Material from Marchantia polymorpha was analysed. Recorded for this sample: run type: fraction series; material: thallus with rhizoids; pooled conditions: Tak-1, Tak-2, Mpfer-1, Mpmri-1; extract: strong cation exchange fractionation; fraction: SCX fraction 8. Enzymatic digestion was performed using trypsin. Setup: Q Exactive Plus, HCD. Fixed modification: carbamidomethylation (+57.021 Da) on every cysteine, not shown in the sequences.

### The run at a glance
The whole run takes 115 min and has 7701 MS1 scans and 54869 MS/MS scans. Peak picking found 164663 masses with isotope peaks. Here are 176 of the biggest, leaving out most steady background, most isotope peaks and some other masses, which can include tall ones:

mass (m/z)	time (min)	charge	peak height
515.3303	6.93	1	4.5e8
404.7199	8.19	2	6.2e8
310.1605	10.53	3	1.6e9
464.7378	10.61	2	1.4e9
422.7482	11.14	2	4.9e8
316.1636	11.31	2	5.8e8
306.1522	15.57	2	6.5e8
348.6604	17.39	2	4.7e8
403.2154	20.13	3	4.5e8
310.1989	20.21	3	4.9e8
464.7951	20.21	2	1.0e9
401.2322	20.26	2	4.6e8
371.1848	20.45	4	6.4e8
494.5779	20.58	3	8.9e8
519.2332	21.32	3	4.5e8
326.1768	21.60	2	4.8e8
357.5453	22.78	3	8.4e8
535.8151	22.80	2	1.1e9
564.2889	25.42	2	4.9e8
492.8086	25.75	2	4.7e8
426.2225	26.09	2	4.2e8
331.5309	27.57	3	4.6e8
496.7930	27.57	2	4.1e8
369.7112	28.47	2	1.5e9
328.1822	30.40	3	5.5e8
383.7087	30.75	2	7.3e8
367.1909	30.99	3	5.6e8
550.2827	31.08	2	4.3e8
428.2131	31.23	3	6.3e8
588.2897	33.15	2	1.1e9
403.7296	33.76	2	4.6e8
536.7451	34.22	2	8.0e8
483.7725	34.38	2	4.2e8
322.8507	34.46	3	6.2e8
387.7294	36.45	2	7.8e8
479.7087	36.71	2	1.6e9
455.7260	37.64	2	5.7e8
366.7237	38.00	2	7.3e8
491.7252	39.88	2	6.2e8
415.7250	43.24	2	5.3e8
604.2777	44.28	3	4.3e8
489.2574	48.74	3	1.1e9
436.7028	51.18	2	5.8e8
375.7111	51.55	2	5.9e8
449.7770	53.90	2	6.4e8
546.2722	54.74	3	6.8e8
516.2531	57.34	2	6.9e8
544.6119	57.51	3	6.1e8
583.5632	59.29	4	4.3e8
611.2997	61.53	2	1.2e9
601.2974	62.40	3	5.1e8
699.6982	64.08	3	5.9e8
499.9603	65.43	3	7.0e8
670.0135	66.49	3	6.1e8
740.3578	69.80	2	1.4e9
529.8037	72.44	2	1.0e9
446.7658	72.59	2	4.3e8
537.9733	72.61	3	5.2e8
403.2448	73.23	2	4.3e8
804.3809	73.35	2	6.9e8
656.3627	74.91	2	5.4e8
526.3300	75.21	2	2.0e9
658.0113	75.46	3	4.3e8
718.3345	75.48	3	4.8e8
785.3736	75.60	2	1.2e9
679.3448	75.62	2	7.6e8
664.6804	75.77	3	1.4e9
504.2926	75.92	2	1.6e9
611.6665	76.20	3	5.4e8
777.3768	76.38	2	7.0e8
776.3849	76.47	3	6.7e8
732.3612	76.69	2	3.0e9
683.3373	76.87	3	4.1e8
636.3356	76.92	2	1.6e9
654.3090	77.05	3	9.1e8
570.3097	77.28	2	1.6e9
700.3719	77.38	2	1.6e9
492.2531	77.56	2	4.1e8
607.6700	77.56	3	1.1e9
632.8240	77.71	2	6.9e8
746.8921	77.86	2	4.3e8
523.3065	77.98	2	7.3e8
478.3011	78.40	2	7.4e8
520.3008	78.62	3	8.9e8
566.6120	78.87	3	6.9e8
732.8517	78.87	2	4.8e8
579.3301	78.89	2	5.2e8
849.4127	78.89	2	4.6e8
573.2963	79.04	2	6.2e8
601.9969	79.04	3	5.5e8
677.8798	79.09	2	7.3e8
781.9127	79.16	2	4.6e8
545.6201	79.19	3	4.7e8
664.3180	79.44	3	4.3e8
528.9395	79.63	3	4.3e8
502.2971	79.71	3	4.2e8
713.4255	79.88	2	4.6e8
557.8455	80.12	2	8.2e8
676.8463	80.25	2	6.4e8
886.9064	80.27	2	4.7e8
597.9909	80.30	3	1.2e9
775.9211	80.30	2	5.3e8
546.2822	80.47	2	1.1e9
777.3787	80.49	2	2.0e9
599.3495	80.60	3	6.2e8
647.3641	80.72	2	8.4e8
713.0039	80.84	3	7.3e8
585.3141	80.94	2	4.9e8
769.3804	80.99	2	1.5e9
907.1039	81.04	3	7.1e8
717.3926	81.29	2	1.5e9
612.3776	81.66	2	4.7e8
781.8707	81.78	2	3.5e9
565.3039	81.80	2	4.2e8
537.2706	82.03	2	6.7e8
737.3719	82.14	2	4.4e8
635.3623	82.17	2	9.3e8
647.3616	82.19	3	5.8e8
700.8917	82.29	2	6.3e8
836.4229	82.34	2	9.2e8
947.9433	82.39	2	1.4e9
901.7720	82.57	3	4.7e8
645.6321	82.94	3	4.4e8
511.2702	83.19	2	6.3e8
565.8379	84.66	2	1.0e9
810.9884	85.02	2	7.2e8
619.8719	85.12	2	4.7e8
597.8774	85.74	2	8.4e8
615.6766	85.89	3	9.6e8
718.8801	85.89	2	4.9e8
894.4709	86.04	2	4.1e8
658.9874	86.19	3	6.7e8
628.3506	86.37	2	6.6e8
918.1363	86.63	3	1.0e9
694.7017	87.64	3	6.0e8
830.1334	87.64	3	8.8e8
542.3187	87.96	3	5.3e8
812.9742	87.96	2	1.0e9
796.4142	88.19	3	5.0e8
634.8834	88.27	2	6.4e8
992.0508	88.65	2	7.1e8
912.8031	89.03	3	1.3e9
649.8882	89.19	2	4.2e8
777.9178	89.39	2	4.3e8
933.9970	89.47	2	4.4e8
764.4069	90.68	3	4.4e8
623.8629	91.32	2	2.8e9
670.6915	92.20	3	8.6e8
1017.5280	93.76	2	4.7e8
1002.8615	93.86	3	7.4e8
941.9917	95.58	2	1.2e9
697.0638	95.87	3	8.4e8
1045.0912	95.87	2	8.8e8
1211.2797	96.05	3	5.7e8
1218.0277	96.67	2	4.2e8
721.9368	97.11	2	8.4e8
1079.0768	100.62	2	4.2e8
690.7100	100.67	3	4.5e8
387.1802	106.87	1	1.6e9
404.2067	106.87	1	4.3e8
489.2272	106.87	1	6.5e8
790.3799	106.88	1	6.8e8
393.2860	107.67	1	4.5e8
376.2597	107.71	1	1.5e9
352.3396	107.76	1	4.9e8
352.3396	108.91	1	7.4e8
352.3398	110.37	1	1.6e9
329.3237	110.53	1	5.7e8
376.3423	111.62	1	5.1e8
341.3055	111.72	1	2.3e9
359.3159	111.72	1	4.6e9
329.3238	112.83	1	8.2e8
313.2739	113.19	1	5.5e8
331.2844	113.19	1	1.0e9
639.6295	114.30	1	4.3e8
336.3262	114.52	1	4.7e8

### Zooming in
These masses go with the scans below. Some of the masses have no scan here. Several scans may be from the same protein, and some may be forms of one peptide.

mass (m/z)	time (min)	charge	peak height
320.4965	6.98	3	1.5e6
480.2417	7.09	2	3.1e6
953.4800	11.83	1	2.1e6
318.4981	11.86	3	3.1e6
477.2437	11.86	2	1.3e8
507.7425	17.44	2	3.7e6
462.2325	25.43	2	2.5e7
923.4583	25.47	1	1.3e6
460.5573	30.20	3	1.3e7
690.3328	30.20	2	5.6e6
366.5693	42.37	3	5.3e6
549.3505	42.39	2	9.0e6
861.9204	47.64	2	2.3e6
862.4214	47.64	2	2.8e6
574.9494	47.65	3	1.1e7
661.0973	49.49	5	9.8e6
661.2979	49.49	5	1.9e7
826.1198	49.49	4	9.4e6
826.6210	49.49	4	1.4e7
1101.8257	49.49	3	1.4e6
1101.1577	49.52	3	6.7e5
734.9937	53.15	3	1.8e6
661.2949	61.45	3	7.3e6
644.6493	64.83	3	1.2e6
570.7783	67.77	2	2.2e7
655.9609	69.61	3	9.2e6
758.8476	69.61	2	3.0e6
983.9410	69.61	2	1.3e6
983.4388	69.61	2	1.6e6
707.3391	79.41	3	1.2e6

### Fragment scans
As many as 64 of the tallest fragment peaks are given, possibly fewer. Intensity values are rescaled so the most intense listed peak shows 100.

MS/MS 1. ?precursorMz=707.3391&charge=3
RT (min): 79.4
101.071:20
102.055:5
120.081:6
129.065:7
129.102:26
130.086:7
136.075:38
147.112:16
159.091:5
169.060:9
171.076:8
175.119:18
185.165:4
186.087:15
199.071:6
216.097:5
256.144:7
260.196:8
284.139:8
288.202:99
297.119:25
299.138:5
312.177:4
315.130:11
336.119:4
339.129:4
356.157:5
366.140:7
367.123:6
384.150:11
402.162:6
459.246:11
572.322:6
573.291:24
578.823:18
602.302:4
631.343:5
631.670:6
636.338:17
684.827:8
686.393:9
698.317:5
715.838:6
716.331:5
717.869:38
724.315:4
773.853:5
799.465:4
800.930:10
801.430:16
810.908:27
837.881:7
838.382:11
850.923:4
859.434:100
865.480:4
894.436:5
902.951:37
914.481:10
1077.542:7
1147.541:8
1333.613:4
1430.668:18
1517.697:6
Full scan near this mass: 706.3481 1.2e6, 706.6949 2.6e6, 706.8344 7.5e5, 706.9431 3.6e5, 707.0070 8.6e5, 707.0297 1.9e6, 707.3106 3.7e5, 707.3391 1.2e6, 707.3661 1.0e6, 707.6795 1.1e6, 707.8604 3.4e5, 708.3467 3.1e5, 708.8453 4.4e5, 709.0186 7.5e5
Sequence: no confident match

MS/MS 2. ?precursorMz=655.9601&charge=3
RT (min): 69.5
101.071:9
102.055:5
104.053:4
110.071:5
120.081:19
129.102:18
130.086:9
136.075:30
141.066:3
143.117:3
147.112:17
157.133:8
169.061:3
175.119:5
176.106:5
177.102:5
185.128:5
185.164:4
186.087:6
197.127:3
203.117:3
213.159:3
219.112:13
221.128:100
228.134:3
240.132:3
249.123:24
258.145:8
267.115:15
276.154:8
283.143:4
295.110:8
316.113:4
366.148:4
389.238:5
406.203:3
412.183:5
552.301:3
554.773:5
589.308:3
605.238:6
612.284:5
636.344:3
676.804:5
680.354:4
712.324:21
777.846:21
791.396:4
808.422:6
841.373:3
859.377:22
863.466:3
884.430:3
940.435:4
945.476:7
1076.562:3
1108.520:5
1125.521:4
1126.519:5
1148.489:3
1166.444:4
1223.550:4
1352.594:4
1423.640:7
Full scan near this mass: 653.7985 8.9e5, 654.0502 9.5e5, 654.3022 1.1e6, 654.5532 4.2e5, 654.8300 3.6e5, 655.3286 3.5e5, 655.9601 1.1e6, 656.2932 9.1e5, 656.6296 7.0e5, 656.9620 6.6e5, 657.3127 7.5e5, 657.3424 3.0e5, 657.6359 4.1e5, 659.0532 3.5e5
Sequence: TFYMAEDYHQQYLEK, probability 99%
Protein: peptide-methionine (S)-S-oxide reductase (AXG93_942s1210, A0A176WBA3)
What each peak is: 101.071 imm. Q, 102.055 imm. E, 104.053 imm. M, 110.071 imm. H, 120.081 imm. F, 129.102 y1-H2O, 130.086 y1-NH3, 136.075 imm. Y, 147.112 y1, 221.128 a2, 249.123 b2, 258.145 y2-H2O, 267.115 int YM-CO, 276.154 y2, 295.110 int YM, 316.113 int AED, 366.148 int YMA, 389.238 y3, 412.183 b3, 552.301 y4, 554.773 y8^2, 612.284 y9^2, 676.804 y10^2, 680.354 y5, 712.324 y11^2, 777.846 y12^2, 791.396 y6-NH3, 808.422 y6, 859.377 y13^2, 945.476 y7, 1223.550 y9, 1352.594 y10, 1423.640 y11

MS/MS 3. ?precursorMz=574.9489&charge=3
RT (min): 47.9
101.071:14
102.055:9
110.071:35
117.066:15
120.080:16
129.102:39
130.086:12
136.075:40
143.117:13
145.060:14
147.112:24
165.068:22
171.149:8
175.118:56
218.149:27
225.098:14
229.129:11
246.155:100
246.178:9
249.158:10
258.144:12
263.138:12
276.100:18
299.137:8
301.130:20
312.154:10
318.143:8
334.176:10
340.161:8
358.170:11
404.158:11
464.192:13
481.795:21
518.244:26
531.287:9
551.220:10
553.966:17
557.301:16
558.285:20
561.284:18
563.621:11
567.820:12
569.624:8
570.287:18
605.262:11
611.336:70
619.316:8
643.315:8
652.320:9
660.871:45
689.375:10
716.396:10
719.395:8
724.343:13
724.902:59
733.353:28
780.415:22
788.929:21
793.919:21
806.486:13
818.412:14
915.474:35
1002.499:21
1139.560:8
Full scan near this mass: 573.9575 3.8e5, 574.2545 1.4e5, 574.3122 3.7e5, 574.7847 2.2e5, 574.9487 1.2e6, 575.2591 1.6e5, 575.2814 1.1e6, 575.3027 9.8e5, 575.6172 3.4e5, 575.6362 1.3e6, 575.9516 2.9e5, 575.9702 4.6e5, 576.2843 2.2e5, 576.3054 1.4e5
Sequence: SGIYYHSPEQETIAK, probability 99%
Protein: peptide-methionine (S)-S-oxide reductase (AXG93_942s1210, A0A176WBA3)
What each peak is: 101.071 imm. Q, 102.055 imm. E, 110.071 imm. H, 117.066 a2, 129.102 y1-H2O, 130.086 y1-NH3, 136.075 imm. Y, 145.060 b2, 147.112 y1, 218.149 y2, 258.144 b3, 334.176 int GIY, 464.192 int YYH, 551.220 int YYHS, 561.284 y10-H2O^2, 570.287 y10^2, 689.375 y6, 724.343 y12-H2O^2, 733.353 y12^2, 915.474 y8, 1002.499 y9, 1139.560 y10

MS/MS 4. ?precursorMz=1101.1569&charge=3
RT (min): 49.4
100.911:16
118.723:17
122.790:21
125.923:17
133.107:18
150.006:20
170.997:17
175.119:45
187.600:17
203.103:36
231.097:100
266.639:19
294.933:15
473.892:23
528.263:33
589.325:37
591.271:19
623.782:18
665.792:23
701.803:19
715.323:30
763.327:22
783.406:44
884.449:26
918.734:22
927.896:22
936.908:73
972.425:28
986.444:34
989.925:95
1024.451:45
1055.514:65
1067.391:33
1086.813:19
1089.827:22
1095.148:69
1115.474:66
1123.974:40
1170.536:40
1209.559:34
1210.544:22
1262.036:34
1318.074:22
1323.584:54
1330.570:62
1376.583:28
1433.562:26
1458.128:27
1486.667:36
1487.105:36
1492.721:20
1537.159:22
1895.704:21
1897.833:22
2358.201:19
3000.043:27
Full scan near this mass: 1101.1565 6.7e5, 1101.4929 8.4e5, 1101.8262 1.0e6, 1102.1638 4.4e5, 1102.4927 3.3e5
Sequence: TEVGYTQGHVHNPSYSDVCDGNTGHSEVVR, probability 99%
Protein: peptide-methionine (S)-S-oxide reductase (AXG93_1913s1250, A0A176WK50)
What each peak is: 175.119 y1, 203.103 a2, 231.097 b2, 528.263 y10^2, 589.325 y5, 665.792 y12^2, 715.323 y13^2, 783.406 y7, 884.449 y8, 927.896 b17-H2O^2, 936.908 b17^2, 986.444 b18^2, 989.925 y18^2, 1024.451 y28^3, 1055.514 y10, 1095.148 precursor-H2O^3, 1115.474 y20^2, 1123.974 b20^2, 1170.536 y11, 1209.559 b11, 1262.036 y23^2, 1323.584 b12, 1330.570 y12, 1376.583 y25^2, 1458.128 y26^2, 1486.667 y27^2

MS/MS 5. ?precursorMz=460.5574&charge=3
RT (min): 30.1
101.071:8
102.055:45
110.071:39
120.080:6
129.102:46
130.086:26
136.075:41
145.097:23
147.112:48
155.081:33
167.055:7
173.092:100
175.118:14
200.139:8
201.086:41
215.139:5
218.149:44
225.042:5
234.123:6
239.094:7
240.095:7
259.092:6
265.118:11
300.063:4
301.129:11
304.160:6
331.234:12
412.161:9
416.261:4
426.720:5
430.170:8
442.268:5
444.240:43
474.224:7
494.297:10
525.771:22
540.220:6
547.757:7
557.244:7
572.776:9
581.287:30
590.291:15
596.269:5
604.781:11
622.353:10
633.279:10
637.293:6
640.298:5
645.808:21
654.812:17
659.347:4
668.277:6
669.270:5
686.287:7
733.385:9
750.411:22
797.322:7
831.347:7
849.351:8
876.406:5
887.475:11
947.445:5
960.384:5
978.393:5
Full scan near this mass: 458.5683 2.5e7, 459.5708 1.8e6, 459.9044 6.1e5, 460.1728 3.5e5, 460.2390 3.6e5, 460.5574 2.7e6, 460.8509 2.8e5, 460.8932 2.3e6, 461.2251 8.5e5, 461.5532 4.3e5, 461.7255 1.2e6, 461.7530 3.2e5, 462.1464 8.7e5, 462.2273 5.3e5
Sequence: AEEYHQQYLAK, probability 99%
Protein: peptide-methionine (S)-S-oxide reductase (AXG93_1913s1250, A0A176WK50)
What each peak is: 101.071 imm. Q, 102.055 imm. E, 110.071 imm. H, 129.102 y1-H2O, 130.086 y1-NH3, 136.075 imm. Y, 147.112 y1, 173.092 a2, 200.139 y2-H2O, 201.086 b2, 218.149 y2, 259.092 int EE, 301.129 int YH, 331.234 y3, 412.161 int EYH-H2O, 430.170 int EYH, 444.240 y7^2, 494.297 y4, 525.771 y8^2, 557.244 int YHQQ, 581.287 y9-H2O^2, 590.291 y9^2, 622.353 y5, 645.808 y10-H2O^2, 654.812 y10^2, 733.385 y6-NH3, 750.411 y6, 887.475 y7

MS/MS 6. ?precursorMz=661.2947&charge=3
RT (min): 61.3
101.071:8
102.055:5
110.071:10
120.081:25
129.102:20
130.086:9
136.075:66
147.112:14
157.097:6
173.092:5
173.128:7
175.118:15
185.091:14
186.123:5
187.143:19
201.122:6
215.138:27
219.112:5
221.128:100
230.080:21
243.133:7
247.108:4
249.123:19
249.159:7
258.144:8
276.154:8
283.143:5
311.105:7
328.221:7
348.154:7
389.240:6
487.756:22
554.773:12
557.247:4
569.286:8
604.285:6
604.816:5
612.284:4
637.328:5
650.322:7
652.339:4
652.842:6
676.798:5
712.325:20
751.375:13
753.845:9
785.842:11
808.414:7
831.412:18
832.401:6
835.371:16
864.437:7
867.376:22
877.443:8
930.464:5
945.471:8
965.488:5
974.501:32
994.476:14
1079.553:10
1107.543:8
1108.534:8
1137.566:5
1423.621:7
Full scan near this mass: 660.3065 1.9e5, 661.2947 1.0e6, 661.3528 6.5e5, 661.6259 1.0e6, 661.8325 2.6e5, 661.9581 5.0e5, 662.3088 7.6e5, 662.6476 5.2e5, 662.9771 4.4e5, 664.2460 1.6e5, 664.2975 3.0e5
Compared with scan 2, the neutral mass is about 16.00 Da heavier. Recurring here: that scan's y2, y3, y6, y7, y8^2, y9^2, y10^2 and y11^2. Shifted by that mass, divided by the ion's charge: that scan's y12^2 to 785.842, y13^2 to 867.376.
Sequence: TFYM[Oxidation]AEDYHQQYLEK, probability 99%
Protein: peptide-methionine (S)-S-oxide reductase (AXG93_942s1210, A0A176WBA3)
What each peak is: 101.071 imm. Q, 102.055 imm. E, 110.071 imm. H, 120.081 imm. F, 129.102 y1-H2O, 130.086 y1-NH3, 136.075 imm. Y, 147.112 y1, 215.138 int LE-CO, 221.128 a2, 243.133 int LE, 249.123 b2, 258.144 y2-H2O, 276.154 y2, 311.105 int YM[Oxidation], 389.240 y3, 554.773 y8^2, 557.247 int YHQQ, 612.284 y9^2, 676.798 y10^2, 712.325 y11^2, 753.845 y12-CH4SO^2, 785.842 y12^2, 808.414 y6, 835.371 y13-CH4SO^2, 867.376 y13^2, 945.471 y7, 1108.534 y8

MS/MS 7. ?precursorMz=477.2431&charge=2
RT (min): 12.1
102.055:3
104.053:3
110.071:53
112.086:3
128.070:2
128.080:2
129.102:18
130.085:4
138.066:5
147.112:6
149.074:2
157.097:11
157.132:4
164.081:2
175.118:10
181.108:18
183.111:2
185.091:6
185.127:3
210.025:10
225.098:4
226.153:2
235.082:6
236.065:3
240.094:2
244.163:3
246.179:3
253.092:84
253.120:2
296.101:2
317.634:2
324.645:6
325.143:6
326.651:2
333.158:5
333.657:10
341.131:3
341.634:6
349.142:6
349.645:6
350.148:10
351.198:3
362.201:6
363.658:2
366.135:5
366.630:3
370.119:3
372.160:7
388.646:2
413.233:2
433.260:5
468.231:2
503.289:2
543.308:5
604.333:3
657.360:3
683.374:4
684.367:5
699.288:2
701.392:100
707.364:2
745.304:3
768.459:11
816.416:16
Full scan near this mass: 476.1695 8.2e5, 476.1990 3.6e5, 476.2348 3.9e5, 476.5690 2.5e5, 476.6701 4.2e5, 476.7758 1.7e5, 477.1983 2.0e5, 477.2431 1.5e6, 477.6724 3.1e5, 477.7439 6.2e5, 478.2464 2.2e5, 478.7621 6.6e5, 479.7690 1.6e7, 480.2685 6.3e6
Sequence: HDPTTLNR, probability 99%
Protein: peptide-methionine (S)-S-oxide reductase (AXG93_1913s1250, A0A176WK50)
What each peak is: 110.071 imm. H, 112.086 imm. R-NH3, 175.118 y1, 225.098 a2, 235.082 b2-H2O, 253.092 b2, 350.148 b3, 351.198 y6^2, 468.231 precursor-H2O^2, 503.289 y4, 604.333 y5, 683.374 y6-H2O, 684.367 y6-NH3, 701.392 y6, 816.416 y7

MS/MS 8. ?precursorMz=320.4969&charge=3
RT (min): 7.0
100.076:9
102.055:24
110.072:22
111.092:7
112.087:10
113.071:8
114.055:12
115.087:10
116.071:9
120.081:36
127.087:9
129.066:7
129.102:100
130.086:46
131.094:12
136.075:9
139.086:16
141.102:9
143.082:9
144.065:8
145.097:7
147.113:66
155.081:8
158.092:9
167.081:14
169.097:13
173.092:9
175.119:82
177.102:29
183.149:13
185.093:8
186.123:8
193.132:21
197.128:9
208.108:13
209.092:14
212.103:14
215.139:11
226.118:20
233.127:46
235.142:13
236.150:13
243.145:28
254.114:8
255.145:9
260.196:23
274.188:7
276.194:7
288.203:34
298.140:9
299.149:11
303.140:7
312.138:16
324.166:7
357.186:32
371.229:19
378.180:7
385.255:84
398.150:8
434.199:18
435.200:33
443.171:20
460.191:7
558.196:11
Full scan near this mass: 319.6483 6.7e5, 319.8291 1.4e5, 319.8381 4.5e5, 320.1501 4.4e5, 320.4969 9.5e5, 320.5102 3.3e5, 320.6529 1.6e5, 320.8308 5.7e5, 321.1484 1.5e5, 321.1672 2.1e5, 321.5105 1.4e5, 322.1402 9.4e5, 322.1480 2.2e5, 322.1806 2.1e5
Sequence: KGCNDPIR, probability 99%
Protein: peptide-methionine (S)-S-oxide reductase (AXG93_1913s1250, A0A176WK50)
What each peak is: 112.087 imm. R-NH3, 158.092 y1-NH3, 169.097 b2-NH3, 175.119 y1, 186.123 b2, 193.132 y3^2, 288.203 y2, 299.149 y5-NH3^2, 385.255 y3, 443.171 b4-NH3, 558.196 b5-NH3

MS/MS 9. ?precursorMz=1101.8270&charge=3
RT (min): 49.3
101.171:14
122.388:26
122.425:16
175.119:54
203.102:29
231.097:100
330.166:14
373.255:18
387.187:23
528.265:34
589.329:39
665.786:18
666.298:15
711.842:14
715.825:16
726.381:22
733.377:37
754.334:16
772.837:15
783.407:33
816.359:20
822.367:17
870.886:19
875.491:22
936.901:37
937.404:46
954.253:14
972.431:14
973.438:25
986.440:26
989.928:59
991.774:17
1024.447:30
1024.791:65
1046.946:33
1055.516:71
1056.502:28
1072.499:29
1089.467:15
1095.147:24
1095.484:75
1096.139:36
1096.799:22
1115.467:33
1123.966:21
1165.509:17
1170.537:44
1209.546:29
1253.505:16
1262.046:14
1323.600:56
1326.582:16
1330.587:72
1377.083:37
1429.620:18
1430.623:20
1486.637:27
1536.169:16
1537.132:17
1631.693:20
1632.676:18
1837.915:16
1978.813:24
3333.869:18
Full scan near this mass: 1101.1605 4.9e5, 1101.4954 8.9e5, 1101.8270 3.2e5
Sequence: TEVGYTQGHVHNPSYSDVCDGNTGHSEVVR via the M+2 peak, probability 99%
Protein: peptide-methionine (S)-S-oxide reductase (AXG93_1913s1250, A0A176WK50)
What each peak is: 175.119 y1, 203.102 a2, 231.097 b2, 330.166 b3, 373.255 y3, 387.187 b4, 528.265 y10^2, 589.329 y5, 665.786 y12^2, 726.381 y6, 754.334 b14^2, 772.837 y14^2, 783.407 y7, 816.359 y15^2, 870.886 b16-NH3^2, 936.901 b17^2, 937.404 b17^2 iso1, 973.438 b9, 986.440 b18^2, 989.928 y18^2, 1024.447 y28^3, 1024.791 y28^3 iso1, 1046.946 y19^2, 1055.516 y10, 1072.499 b10, 1095.147 precursor-H2O^3, 1095.484 precursor-NH3^3, 1115.467 y20^2, 1123.966 b20^2, 1170.537 y11, 1209.546 b11, 1262.046 y23^2, 1323.600 b12, 1330.587 y12, 1429.620 y13, 1430.623 y13 iso1, 1486.637 y27^2, 1536.169 y28^2, 1631.693 y15, 1978.813 y18

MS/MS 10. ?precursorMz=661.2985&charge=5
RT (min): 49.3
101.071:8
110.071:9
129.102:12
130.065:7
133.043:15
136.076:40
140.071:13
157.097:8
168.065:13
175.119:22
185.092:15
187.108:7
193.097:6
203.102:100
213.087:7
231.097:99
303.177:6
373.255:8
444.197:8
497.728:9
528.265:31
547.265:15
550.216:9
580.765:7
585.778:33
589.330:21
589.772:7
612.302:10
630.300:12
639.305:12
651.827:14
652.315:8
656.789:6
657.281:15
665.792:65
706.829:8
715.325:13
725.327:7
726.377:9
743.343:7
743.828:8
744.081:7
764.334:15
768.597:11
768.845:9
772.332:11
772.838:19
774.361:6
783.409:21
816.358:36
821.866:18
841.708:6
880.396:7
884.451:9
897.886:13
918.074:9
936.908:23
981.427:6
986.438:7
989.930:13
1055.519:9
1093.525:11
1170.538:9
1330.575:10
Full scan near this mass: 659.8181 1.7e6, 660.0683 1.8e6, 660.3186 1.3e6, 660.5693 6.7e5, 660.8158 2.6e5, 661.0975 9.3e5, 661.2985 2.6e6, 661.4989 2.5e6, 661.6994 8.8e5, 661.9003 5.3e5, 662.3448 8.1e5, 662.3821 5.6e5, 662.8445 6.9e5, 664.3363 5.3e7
Sequence: TEVGYTQGHVHNPSYSDVCDGNTGHSEVVR via the M+1 peak, probability 99%
Protein: peptide-methionine (S)-S-oxide reductase (AXG93_1913s1250, A0A176WK50)
What each peak is: 101.071 imm. Q, 110.071 imm. H, 129.102 int VG-CO, 133.043 imm. C(cam), 136.076 imm. Y, 157.097 int VG, 175.119 y1, 185.092 int PS, 203.102 a2, 213.087 b2-H2O, 231.097 b2, 373.255 y3, 444.197 y12^3, 528.265 y10^2, 550.216 int PSYSD, 585.778 y11^2, 589.330 y5, 656.789 y12-H2O^2, 657.281 y12-NH3^2, 665.792 y12^2, 715.325 y13^2, 764.334 y14-NH3^2, 772.838 y14^2, 783.409 y7, 816.358 y15^2, 841.708 y23^3, 884.451 y8, 897.886 y16^2, 918.074 y25^3, 936.908 b17^2, 986.438 b18^2, 989.930 y18^2, 1055.519 y10, 1170.538 y11, 1330.575 y12

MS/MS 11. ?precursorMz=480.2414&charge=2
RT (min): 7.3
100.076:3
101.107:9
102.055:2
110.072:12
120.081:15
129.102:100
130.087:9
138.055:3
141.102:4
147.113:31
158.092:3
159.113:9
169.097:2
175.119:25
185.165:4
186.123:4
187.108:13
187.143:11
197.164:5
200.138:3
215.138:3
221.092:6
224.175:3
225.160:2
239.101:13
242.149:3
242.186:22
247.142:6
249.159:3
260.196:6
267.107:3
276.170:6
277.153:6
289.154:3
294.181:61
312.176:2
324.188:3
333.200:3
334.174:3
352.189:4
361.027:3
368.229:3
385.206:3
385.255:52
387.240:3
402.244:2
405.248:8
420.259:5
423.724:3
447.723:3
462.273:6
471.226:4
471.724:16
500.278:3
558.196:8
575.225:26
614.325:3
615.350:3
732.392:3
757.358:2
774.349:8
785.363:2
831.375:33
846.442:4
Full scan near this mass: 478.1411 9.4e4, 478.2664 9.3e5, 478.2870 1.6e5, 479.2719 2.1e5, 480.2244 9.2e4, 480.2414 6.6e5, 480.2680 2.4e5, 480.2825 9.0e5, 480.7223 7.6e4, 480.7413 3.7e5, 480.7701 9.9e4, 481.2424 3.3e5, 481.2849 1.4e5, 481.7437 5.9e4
The same neutral mass as scan 8, in a different charge state and at about the same time. Recurring here: that scan's b2, y1 and y3.
Sequence: KGCNDPIR, probability 99%
Protein: peptide-methionine (S)-S-oxide reductase (AXG93_1913s1250, A0A176WK50)
What each peak is: 101.107 a1, 158.092 y1-NH3, 169.097 b2-NH3, 175.119 y1, 186.123 b2, 368.229 y3-NH3, 385.255 y3, 471.724 precursor-NH3^2, 500.278 y4, 558.196 b5-NH3, 575.225 b5, 614.325 y5, 774.349 y6, 785.363 b7, 831.375 y7

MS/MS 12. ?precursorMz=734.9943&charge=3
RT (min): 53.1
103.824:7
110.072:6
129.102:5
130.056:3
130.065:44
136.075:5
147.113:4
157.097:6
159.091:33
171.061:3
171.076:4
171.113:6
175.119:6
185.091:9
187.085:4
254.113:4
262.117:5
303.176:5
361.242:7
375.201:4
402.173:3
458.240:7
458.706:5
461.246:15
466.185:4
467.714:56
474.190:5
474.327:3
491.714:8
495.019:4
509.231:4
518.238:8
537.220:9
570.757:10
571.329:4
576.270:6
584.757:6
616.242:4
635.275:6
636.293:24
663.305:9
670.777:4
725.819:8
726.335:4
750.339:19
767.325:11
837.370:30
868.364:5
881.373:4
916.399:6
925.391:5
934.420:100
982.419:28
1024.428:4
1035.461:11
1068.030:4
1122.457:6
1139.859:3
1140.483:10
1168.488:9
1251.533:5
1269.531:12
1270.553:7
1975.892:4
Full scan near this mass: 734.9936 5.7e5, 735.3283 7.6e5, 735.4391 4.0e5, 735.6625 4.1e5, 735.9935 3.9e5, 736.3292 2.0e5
Sequence: PACHAVMTGGWTPSSSDSAAGR, probability 99%
Protein: Chitin-binding type-1 domain-containing protein (AXG93_2779s1230, A0A176W540)
What each peak is: 110.072 imm. H, 157.097 int PS-CO, 159.091 imm. W, 171.113 int AV, 175.119 y1, 185.091 int PS, 303.176 y3, 402.173 int TGGW, 458.706 y10-H2O^2, 461.246 y5, 466.185 b4, 467.714 y10^2, 491.714 b10^2, 509.231 y11-H2O^2, 518.238 y11^2, 537.220 b5, 576.270 y6, 584.757 b11^2, 635.275 b12^2, 636.293 b6, 663.305 y7, 750.339 y8, 767.325 b7, 837.370 y9, 916.399 y10-H2O, 925.391 b9, 934.420 y10, 982.419 b10, 1035.461 y11, 1168.488 b11, 1251.533 b12-H2O, 1269.531 b12

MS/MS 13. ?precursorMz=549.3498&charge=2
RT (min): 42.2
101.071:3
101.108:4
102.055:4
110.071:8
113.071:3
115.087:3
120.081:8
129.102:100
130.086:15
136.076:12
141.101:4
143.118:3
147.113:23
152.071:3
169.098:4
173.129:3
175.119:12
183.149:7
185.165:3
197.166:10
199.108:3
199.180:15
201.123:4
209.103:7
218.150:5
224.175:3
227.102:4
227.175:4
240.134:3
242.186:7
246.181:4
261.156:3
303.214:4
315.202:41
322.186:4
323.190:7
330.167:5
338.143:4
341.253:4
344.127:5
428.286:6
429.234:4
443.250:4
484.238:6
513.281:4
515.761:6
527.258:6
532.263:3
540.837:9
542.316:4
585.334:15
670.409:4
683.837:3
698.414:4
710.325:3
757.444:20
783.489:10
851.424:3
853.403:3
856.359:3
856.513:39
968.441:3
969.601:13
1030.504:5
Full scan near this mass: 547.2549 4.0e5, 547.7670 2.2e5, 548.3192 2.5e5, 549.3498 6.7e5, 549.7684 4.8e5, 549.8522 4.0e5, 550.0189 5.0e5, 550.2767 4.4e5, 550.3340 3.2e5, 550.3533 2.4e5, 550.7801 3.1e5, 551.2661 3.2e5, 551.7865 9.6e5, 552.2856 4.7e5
Sequence: KIVTEVLPAK, probability 99%
Protein: peptide-methionine (S)-S-oxide reductase (AXG93_1913s1250, A0A176WK50)
What each peak is: 101.108 a1, 102.055 imm. E, 129.102 y1-H2O, 130.086 y1-NH3, 147.113 y1, 201.123 y2-NH3, 218.150 y2, 224.175 b2-H2O, 242.186 b2, 315.202 y3, 330.167 int VTE, 341.253 b3, 428.286 y4, 429.234 int VTEV, 443.250 int IVTE, 540.837 precursor-NH3^2, 670.409 b6, 757.444 y7, 783.489 b7, 856.513 y8, 969.601 y9

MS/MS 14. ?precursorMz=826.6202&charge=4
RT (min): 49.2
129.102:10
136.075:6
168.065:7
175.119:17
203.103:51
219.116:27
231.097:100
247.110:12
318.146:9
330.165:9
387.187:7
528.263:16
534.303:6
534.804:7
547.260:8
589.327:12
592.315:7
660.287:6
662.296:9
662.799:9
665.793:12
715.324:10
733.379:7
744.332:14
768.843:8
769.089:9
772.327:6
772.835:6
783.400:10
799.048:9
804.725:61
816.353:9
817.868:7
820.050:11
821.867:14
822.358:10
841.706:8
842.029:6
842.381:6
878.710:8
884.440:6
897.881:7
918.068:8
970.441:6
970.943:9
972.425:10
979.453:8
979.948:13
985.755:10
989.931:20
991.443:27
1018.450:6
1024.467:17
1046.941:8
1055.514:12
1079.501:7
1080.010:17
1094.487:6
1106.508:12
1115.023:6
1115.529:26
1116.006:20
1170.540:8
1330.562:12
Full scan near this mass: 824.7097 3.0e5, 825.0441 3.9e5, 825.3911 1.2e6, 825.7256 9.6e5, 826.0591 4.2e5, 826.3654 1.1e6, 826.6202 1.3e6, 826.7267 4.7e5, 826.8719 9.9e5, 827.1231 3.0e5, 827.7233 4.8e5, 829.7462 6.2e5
Sequence: TEVGYTQGHVHNPSYSDVCDGNTGHSEVVR via the M+2 peak, probability 95%
Protein: peptide-methionine (S)-S-oxide reductase (AXG93_1913s1250, A0A176WK50)
What each peak is: 136.075 imm. Y, 175.119 y1, 203.103 a2, 231.097 b2, 330.165 b3, 387.187 b4, 528.263 y10^2, 589.327 y5, 660.287 y18^3, 662.296 b12^2, 662.799 b12^2 iso1, 665.793 y12^2, 715.324 y13^2, 772.835 y14^2, 783.400 y7, 816.353 y15^2, 821.867 precursor-NH3^4, 841.706 y23^3, 884.440 y8, 897.881 y16^2, 918.068 y25^3, 972.425 y26^3, 989.931 y18^2, 991.443 y27^3, 1024.467 y28^3, 1046.941 y19^2, 1055.514 y10, 1170.540 y11, 1330.562 y12

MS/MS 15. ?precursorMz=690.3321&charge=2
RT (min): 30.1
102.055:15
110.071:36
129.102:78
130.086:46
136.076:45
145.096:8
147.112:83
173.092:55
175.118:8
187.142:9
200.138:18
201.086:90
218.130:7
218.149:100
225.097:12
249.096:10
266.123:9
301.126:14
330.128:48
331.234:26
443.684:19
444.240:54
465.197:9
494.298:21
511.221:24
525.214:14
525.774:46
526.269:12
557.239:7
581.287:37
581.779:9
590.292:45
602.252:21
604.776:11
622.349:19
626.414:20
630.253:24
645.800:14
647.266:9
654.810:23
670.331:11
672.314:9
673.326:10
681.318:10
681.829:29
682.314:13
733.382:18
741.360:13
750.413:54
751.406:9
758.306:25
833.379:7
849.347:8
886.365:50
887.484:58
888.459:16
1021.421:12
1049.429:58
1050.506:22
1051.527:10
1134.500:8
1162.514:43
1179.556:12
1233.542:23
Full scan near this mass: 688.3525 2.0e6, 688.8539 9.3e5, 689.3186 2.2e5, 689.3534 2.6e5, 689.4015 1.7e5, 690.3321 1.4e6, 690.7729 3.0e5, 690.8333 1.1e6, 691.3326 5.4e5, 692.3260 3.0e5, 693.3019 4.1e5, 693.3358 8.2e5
The same neutral mass as scan 5, at another charge and at about the same time. Shared peaks include scan 5's y4, y5, y6, y7, y7^2, y8^2, y9^2 and y10^2.
Sequence: AEEYHQQYLAK, probability 99%
Protein: peptide-methionine (S)-S-oxide reductase (AXG93_1913s1250, A0A176WK50)
What each peak is: 102.055 imm. E, 110.071 imm. H, 129.102 y1-H2O, 130.086 y1-NH3, 136.076 imm. Y, 147.112 y1, 173.092 a2, 200.138 y2-H2O, 201.086 b2, 218.149 y2, 266.123 int HQ, 301.126 int YH, 330.128 b3, 331.234 y3, 443.684 b7^2, 444.240 y7^2, 494.298 y4, 525.214 b8^2, 525.774 y8^2, 581.287 y9-H2O^2, 581.779 y9-NH3^2, 590.292 y9^2, 602.252 a5, 622.349 y5, 630.253 b5, 645.800 y10-H2O^2, 654.810 y10^2, 681.318 precursor-H2O^2, 681.829 precursor-NH3^2, 733.382 y6-NH3, 750.413 y6, 758.306 b6, 886.365 b7, 887.484 y7, 1049.429 b8, 1162.514 b9, 1233.542 b10

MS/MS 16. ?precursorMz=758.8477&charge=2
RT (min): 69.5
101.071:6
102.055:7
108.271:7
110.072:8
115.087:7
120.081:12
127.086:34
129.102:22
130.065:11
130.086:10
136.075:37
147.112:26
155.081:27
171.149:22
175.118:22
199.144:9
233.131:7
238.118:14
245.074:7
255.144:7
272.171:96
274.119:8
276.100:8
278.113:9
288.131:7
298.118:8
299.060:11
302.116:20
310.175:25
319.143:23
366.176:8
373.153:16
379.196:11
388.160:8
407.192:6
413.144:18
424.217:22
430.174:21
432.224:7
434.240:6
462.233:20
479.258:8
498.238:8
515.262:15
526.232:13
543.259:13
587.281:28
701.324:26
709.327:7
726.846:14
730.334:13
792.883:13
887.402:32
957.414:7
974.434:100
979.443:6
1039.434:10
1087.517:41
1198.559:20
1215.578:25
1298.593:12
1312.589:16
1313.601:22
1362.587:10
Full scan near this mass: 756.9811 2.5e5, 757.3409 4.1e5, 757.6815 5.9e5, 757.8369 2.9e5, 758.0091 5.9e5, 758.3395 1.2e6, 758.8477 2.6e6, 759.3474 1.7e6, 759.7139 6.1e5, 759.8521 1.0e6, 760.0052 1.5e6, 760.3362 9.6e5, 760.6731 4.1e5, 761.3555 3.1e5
Sequence: GPM[Oxidation]QLSWNYNYK, probability 99%
Protein: Chitin-binding type-1 domain-containing protein (AXG93_2779s1230, A0A176W540)
What each peak is: 101.071 imm. Q, 127.086 a2, 129.102 y1-H2O, 130.086 y1-NH3, 136.075 imm. Y, 147.112 y1, 155.081 b2, 238.118 b3-CH4SO, 274.119 a3, 276.100 int M[Oxidation]Q, 278.113 int NY, 302.116 b3, 310.175 y2, 366.176 b4-CH4SO, 373.153 int PM[Oxidation]Q, 388.160 int SWN, 407.192 y3-NH3, 413.144 b4-NH3, 424.217 y3, 430.174 b4, 479.258 b5-CH4SO, 515.262 a5, 526.232 b5-NH3, 543.259 b5, 587.281 y4, 701.324 y5, 726.846 precursor-CH4SO^2, 730.334 y11^2, 887.402 y6, 957.414 y7-NH3, 974.434 y7, 1087.517 y8, 1198.559 y9-NH3, 1215.578 y9

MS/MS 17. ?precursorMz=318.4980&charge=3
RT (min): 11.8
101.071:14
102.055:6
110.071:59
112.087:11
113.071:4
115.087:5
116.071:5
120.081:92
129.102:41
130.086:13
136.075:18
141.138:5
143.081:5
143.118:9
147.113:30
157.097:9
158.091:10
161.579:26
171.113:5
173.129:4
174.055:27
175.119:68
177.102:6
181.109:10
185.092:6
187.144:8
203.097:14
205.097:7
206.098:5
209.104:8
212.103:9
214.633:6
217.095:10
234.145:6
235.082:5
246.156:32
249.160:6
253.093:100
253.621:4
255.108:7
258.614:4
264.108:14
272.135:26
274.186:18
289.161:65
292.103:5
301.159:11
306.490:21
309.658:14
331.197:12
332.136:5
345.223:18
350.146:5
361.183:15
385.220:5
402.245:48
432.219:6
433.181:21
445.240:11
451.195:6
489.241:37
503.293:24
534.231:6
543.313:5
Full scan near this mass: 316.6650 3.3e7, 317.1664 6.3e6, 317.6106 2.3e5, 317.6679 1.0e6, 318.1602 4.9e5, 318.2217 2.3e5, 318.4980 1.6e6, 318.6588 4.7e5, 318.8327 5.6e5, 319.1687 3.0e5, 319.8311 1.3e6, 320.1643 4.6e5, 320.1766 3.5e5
The same neutral mass as scan 7, at another charge and at about the same time. Shared peaks include that scan's b2, b3, y1 and y4.
Sequence: HDPTTLNR, probability 99%
Protein: peptide-methionine (S)-S-oxide reductase (AXG93_1913s1250, A0A176WK50)
What each peak is: 110.071 imm. H, 112.087 imm. R-NH3, 158.091 y1-NH3, 175.119 y1, 217.095 b4-H2O^2, 235.082 b2-H2O, 253.093 b2, 272.135 y2-NH3, 289.161 y2, 332.136 b3-H2O, 350.146 b3, 385.220 y3-NH3, 402.245 y3, 433.181 b4-H2O, 451.195 b4, 503.293 y4, 534.231 b5-H2O

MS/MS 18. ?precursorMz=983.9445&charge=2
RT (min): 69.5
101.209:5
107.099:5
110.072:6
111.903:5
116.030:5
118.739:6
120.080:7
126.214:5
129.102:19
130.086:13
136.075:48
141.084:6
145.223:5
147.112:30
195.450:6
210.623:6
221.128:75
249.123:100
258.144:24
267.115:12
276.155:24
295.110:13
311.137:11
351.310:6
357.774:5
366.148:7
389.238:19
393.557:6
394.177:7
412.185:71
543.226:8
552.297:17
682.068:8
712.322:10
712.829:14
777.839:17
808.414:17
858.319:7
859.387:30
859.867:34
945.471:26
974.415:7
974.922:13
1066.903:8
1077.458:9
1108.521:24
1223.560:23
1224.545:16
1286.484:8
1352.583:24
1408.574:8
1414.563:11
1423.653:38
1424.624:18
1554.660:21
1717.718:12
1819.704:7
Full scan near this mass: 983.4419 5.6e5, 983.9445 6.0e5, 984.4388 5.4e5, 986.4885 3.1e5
Sequence: TFYMAEDYHQQYLEK via the M+1 peak, probability 99%
Protein: peptide-methionine (S)-S-oxide reductase (AXG93_942s1210, A0A176WBA3)
What each peak is: 110.072 imm. H, 120.080 imm. F, 129.102 y1-H2O, 130.086 y1-NH3, 136.075 imm. Y, 147.112 y1, 221.128 a2, 249.123 b2, 258.144 y2-H2O, 267.115 int YM-CO, 276.155 y2, 295.110 int YM, 311.137 int FY, 366.148 int YMA, 389.238 y3, 394.177 b3-H2O, 412.185 b3, 543.226 b4, 552.297 y4, 712.322 y11^2, 712.829 y11^2 iso1, 777.839 y12^2, 808.414 y6, 858.319 b7, 859.387 y13^2, 945.471 y7, 974.415 precursor-H2O^2, 974.922 precursor-NH3^2, 1108.521 y8, 1223.560 y9, 1286.484 b10, 1352.583 y10, 1414.563 b11, 1423.653 y11, 1554.660 y12, 1717.718 y13

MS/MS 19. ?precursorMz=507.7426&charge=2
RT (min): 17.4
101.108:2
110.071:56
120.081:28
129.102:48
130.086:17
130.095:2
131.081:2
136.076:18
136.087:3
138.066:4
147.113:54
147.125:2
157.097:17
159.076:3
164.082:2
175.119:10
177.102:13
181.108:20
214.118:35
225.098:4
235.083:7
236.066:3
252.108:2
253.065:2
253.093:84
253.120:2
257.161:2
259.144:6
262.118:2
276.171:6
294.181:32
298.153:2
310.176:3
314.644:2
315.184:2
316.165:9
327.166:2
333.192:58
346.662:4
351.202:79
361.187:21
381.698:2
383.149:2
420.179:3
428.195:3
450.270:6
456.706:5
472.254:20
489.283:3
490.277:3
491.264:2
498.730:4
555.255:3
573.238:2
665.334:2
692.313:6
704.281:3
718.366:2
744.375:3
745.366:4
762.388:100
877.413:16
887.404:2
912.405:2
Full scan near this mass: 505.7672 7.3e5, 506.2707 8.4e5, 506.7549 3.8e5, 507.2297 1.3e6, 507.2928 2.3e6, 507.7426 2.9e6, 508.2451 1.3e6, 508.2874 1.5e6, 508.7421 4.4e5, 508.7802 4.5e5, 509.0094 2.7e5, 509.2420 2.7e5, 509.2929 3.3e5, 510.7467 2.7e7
Sequence: HDPTQFNR, probability 95%
Protein: peptide-methionine (S)-S-oxide reductase (AXG93_942s1210, A0A176WBA3)
What each peak is: 110.071 imm. H, 120.081 imm. F, 175.119 y1, 225.098 a2, 235.083 b2-H2O, 253.093 b2, 327.166 int PTQ, 381.698 y6^2, 498.730 precursor-H2O^2, 665.334 y5, 744.375 y6-H2O, 745.366 y6-NH3, 762.388 y6, 877.413 y7

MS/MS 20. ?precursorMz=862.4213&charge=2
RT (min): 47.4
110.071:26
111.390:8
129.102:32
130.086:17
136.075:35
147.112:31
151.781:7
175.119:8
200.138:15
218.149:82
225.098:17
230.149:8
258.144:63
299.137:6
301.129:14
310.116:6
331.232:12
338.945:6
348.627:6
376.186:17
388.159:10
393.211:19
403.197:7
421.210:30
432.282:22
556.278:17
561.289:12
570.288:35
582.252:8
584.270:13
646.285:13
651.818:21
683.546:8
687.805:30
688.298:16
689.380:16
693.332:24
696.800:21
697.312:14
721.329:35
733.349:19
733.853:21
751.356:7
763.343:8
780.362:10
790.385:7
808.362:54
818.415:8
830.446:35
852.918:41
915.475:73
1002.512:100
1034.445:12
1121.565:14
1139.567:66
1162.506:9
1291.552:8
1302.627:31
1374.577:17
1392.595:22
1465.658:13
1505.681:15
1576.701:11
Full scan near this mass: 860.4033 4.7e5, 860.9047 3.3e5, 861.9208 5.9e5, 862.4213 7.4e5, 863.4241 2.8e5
Sequence: SGIYYHSPEQETIAK via the M+1 peak, probability 99%
Protein: peptide-methionine (S)-S-oxide reductase (AXG93_942s1210, A0A176WBA3)
What each peak is: 110.071 imm. H, 129.102 y1-H2O, 130.086 y1-NH3, 136.075 imm. Y, 147.112 y1, 200.138 y2-H2O, 218.149 y2, 225.098 int HS, 230.149 a3, 258.144 b3, 301.129 int YH, 331.232 y3, 388.159 int YHS, 393.211 a4, 403.197 b4-H2O, 421.210 b4, 432.282 y4, 556.278 a5, 561.289 y10-H2O^2, 570.288 y10^2, 584.270 b5, 646.285 b11^2, 651.818 y11^2, 687.805 b12-H2O^2, 688.298 b12-NH3^2, 689.380 y6, 693.332 a6, 696.800 b12^2, 721.329 b6, 733.349 y12^2, 733.853 y12^2 iso1, 780.362 b14-NH3^2, 808.362 b7, 818.415 y7, 852.918 precursor-H2O^2, 915.475 y8, 1002.512 y9, 1034.445 b9, 1121.565 y10-H2O, 1139.567 y10, 1162.506 b10, 1291.552 b11, 1302.627 y11, 1374.577 b12-H2O, 1392.595 b12, 1505.681 b13, 1576.701 b14

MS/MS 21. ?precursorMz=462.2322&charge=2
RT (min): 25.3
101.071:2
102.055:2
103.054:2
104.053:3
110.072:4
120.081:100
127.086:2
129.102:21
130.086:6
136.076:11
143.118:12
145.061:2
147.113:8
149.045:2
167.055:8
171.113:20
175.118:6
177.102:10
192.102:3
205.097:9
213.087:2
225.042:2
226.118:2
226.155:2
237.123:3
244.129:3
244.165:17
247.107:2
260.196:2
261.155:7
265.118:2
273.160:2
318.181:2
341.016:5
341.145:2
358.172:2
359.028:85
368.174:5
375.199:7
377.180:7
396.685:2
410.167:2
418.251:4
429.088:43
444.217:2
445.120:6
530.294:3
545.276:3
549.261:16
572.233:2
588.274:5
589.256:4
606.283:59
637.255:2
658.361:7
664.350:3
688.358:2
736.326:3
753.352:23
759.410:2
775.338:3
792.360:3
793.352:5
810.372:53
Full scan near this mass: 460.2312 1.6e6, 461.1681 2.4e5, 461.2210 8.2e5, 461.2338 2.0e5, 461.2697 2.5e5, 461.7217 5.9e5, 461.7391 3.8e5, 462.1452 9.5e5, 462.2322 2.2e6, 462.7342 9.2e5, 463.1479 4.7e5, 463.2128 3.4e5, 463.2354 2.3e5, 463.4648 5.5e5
Sequence: LGFGSSNNK, probability 99%
Protein: peptide-methionine (S)-S-oxide reductase (AXG93_1913s1250, A0A176WK50)
What each peak is: 120.081 imm. F, 129.102 y1-H2O, 130.086 y1-NH3, 143.118 a2, 145.061 int GS, 147.113 y1, 171.113 b2, 177.102 int GF-CO, 205.097 int GF, 244.129 y2-NH3, 261.155 y2, 318.181 b3, 358.172 y3-NH3, 368.174 y7-H2O^2, 375.199 b4, 377.180 y7^2, 396.685 y8-H2O^2, 444.217 y4-H2O, 549.261 b6, 588.274 y6-H2O, 589.256 y6-NH3, 606.283 y6, 736.326 y7-NH3, 753.352 y7, 792.360 y8-H2O, 793.352 y8-NH3, 810.372 y8

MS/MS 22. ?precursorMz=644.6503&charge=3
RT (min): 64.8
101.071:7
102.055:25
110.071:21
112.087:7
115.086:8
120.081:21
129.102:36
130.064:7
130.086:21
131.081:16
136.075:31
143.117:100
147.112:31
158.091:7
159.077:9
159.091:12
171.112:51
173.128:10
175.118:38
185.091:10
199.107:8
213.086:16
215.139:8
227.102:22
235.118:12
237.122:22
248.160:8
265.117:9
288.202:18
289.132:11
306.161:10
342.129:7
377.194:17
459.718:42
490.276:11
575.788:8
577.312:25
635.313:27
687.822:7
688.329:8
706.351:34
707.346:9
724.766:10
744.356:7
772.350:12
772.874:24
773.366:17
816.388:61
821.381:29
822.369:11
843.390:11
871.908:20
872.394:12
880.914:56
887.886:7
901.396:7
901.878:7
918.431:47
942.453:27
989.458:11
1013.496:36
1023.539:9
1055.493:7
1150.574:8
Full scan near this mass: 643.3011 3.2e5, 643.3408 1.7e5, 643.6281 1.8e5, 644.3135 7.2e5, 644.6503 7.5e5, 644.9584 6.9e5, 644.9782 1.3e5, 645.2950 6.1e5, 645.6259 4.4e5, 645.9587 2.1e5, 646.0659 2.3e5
Sequence: unassigned

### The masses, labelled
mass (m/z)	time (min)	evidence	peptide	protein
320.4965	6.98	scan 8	KGCNDPIR	peptide-methionine (S)-S-oxide reductase (A0A176WK50)
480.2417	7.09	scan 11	KGCNDPIR	peptide-methionine (S)-S-oxide reductase (A0A176WK50)
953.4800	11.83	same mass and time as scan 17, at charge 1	HDPTTLNR	peptide-methionine (S)-S-oxide reductase (A0A176WK50)
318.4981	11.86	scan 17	HDPTTLNR	peptide-methionine (S)-S-oxide reductase (A0A176WK50)
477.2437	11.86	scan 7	HDPTTLNR	peptide-methionine (S)-S-oxide reductase (A0A176WK50)
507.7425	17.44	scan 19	HDPTQFNR	peptide-methionine (S)-S-oxide reductase (A0A176WBA3)
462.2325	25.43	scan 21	LGFGSSNNK	peptide-methionine (S)-S-oxide reductase (A0A176WK50)
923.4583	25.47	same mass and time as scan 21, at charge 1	LGFGSSNNK	peptide-methionine (S)-S-oxide reductase (A0A176WK50)
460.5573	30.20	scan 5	AEEYHQQYLAK	peptide-methionine (S)-S-oxide reductase (A0A176WK50)
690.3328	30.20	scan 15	AEEYHQQYLAK	peptide-methionine (S)-S-oxide reductase (A0A176WK50)
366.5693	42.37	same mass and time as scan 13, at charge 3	KIVTEVLPAK	peptide-methionine (S)-S-oxide reductase (A0A176WK50)
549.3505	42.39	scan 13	KIVTEVLPAK	peptide-methionine (S)-S-oxide reductase (A0A176WK50)
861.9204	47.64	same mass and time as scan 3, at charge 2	SGIYYHSPEQETIAK	peptide-methionine (S)-S-oxide reductase (A0A176WBA3)
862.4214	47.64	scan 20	SGIYYHSPEQETIAK via the M+1 peak	peptide-methionine (S)-S-oxide reductase (A0A176WBA3)
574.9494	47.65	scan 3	SGIYYHSPEQETIAK	peptide-methionine (S)-S-oxide reductase (A0A176WBA3)
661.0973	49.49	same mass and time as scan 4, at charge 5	TEVGYTQGHVHNPSYSDVCDGNTGHSEVVR	peptide-methionine (S)-S-oxide reductase (A0A176WK50)
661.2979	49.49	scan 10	TEVGYTQGHVHNPSYSDVCDGNTGHSEVVR via the M+1 peak	peptide-methionine (S)-S-oxide reductase (A0A176WK50)
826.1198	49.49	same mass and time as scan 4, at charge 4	TEVGYTQGHVHNPSYSDVCDGNTGHSEVVR	peptide-methionine (S)-S-oxide reductase (A0A176WK50)
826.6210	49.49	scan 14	TEVGYTQGHVHNPSYSDVCDGNTGHSEVVR via the M+2 peak	peptide-methionine (S)-S-oxide reductase (A0A176WK50)
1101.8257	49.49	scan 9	TEVGYTQGHVHNPSYSDVCDGNTGHSEVVR via the M+2 peak	peptide-methionine (S)-S-oxide reductase (A0A176WK50)
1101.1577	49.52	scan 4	TEVGYTQGHVHNPSYSDVCDGNTGHSEVVR	peptide-methionine (S)-S-oxide reductase (A0A176WK50)
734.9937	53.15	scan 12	PACHAVMTGGWTPSSSDSAAGR	Chitin-binding type-1 domain-containing protein (A0A176W540)
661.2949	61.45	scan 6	TFYM[Oxidation]AEDYHQQYLEK	peptide-methionine (S)-S-oxide reductase (A0A176WBA3)
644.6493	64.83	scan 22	unknown	-
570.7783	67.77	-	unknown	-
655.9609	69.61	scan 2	TFYMAEDYHQQYLEK	peptide-methionine (S)-S-oxide reductase (A0A176WBA3)
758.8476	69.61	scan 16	GPM[Oxidation]QLSWNYNYK	Chitin-binding type-1 domain-containing protein (A0A176W540)
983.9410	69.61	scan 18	TFYMAEDYHQQYLEK via the M+1 peak	peptide-methionine (S)-S-oxide reductase (A0A176WBA3)
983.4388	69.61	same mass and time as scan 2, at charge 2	TFYMAEDYHQQYLEK	peptide-methionine (S)-S-oxide reductase (A0A176WBA3)
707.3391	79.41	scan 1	unknown	-

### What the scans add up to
- Scans 2, 3, 6, 18, 19 and 20: 3 peptides of peptide-methionine (S)-S-oxide reductase (AXG93_942s1210, A0A176WBA3). These scans cover residues 83-90, 101-115 and 138-152 of its 174 residues.
- Scans 4, 5, 7, 8, 9, 10, 11, 13, 14, 15, 17 and 21: 6 peptides of peptide-methionine (S)-S-oxide reductase (AXG93_1913s1250, A0A176WK50). These scans cover residues 73-81, 134-163, 184-191, 229-238, 243-253 and 265-272 of its 275 residues.
- Scans 12 and 16: 2 peptides of Chitin-binding type-1 domain-containing protein (AXG93_2779s1230, A0A176W540). These scans cover residues 221-232 and 274-295 of its 352 residues.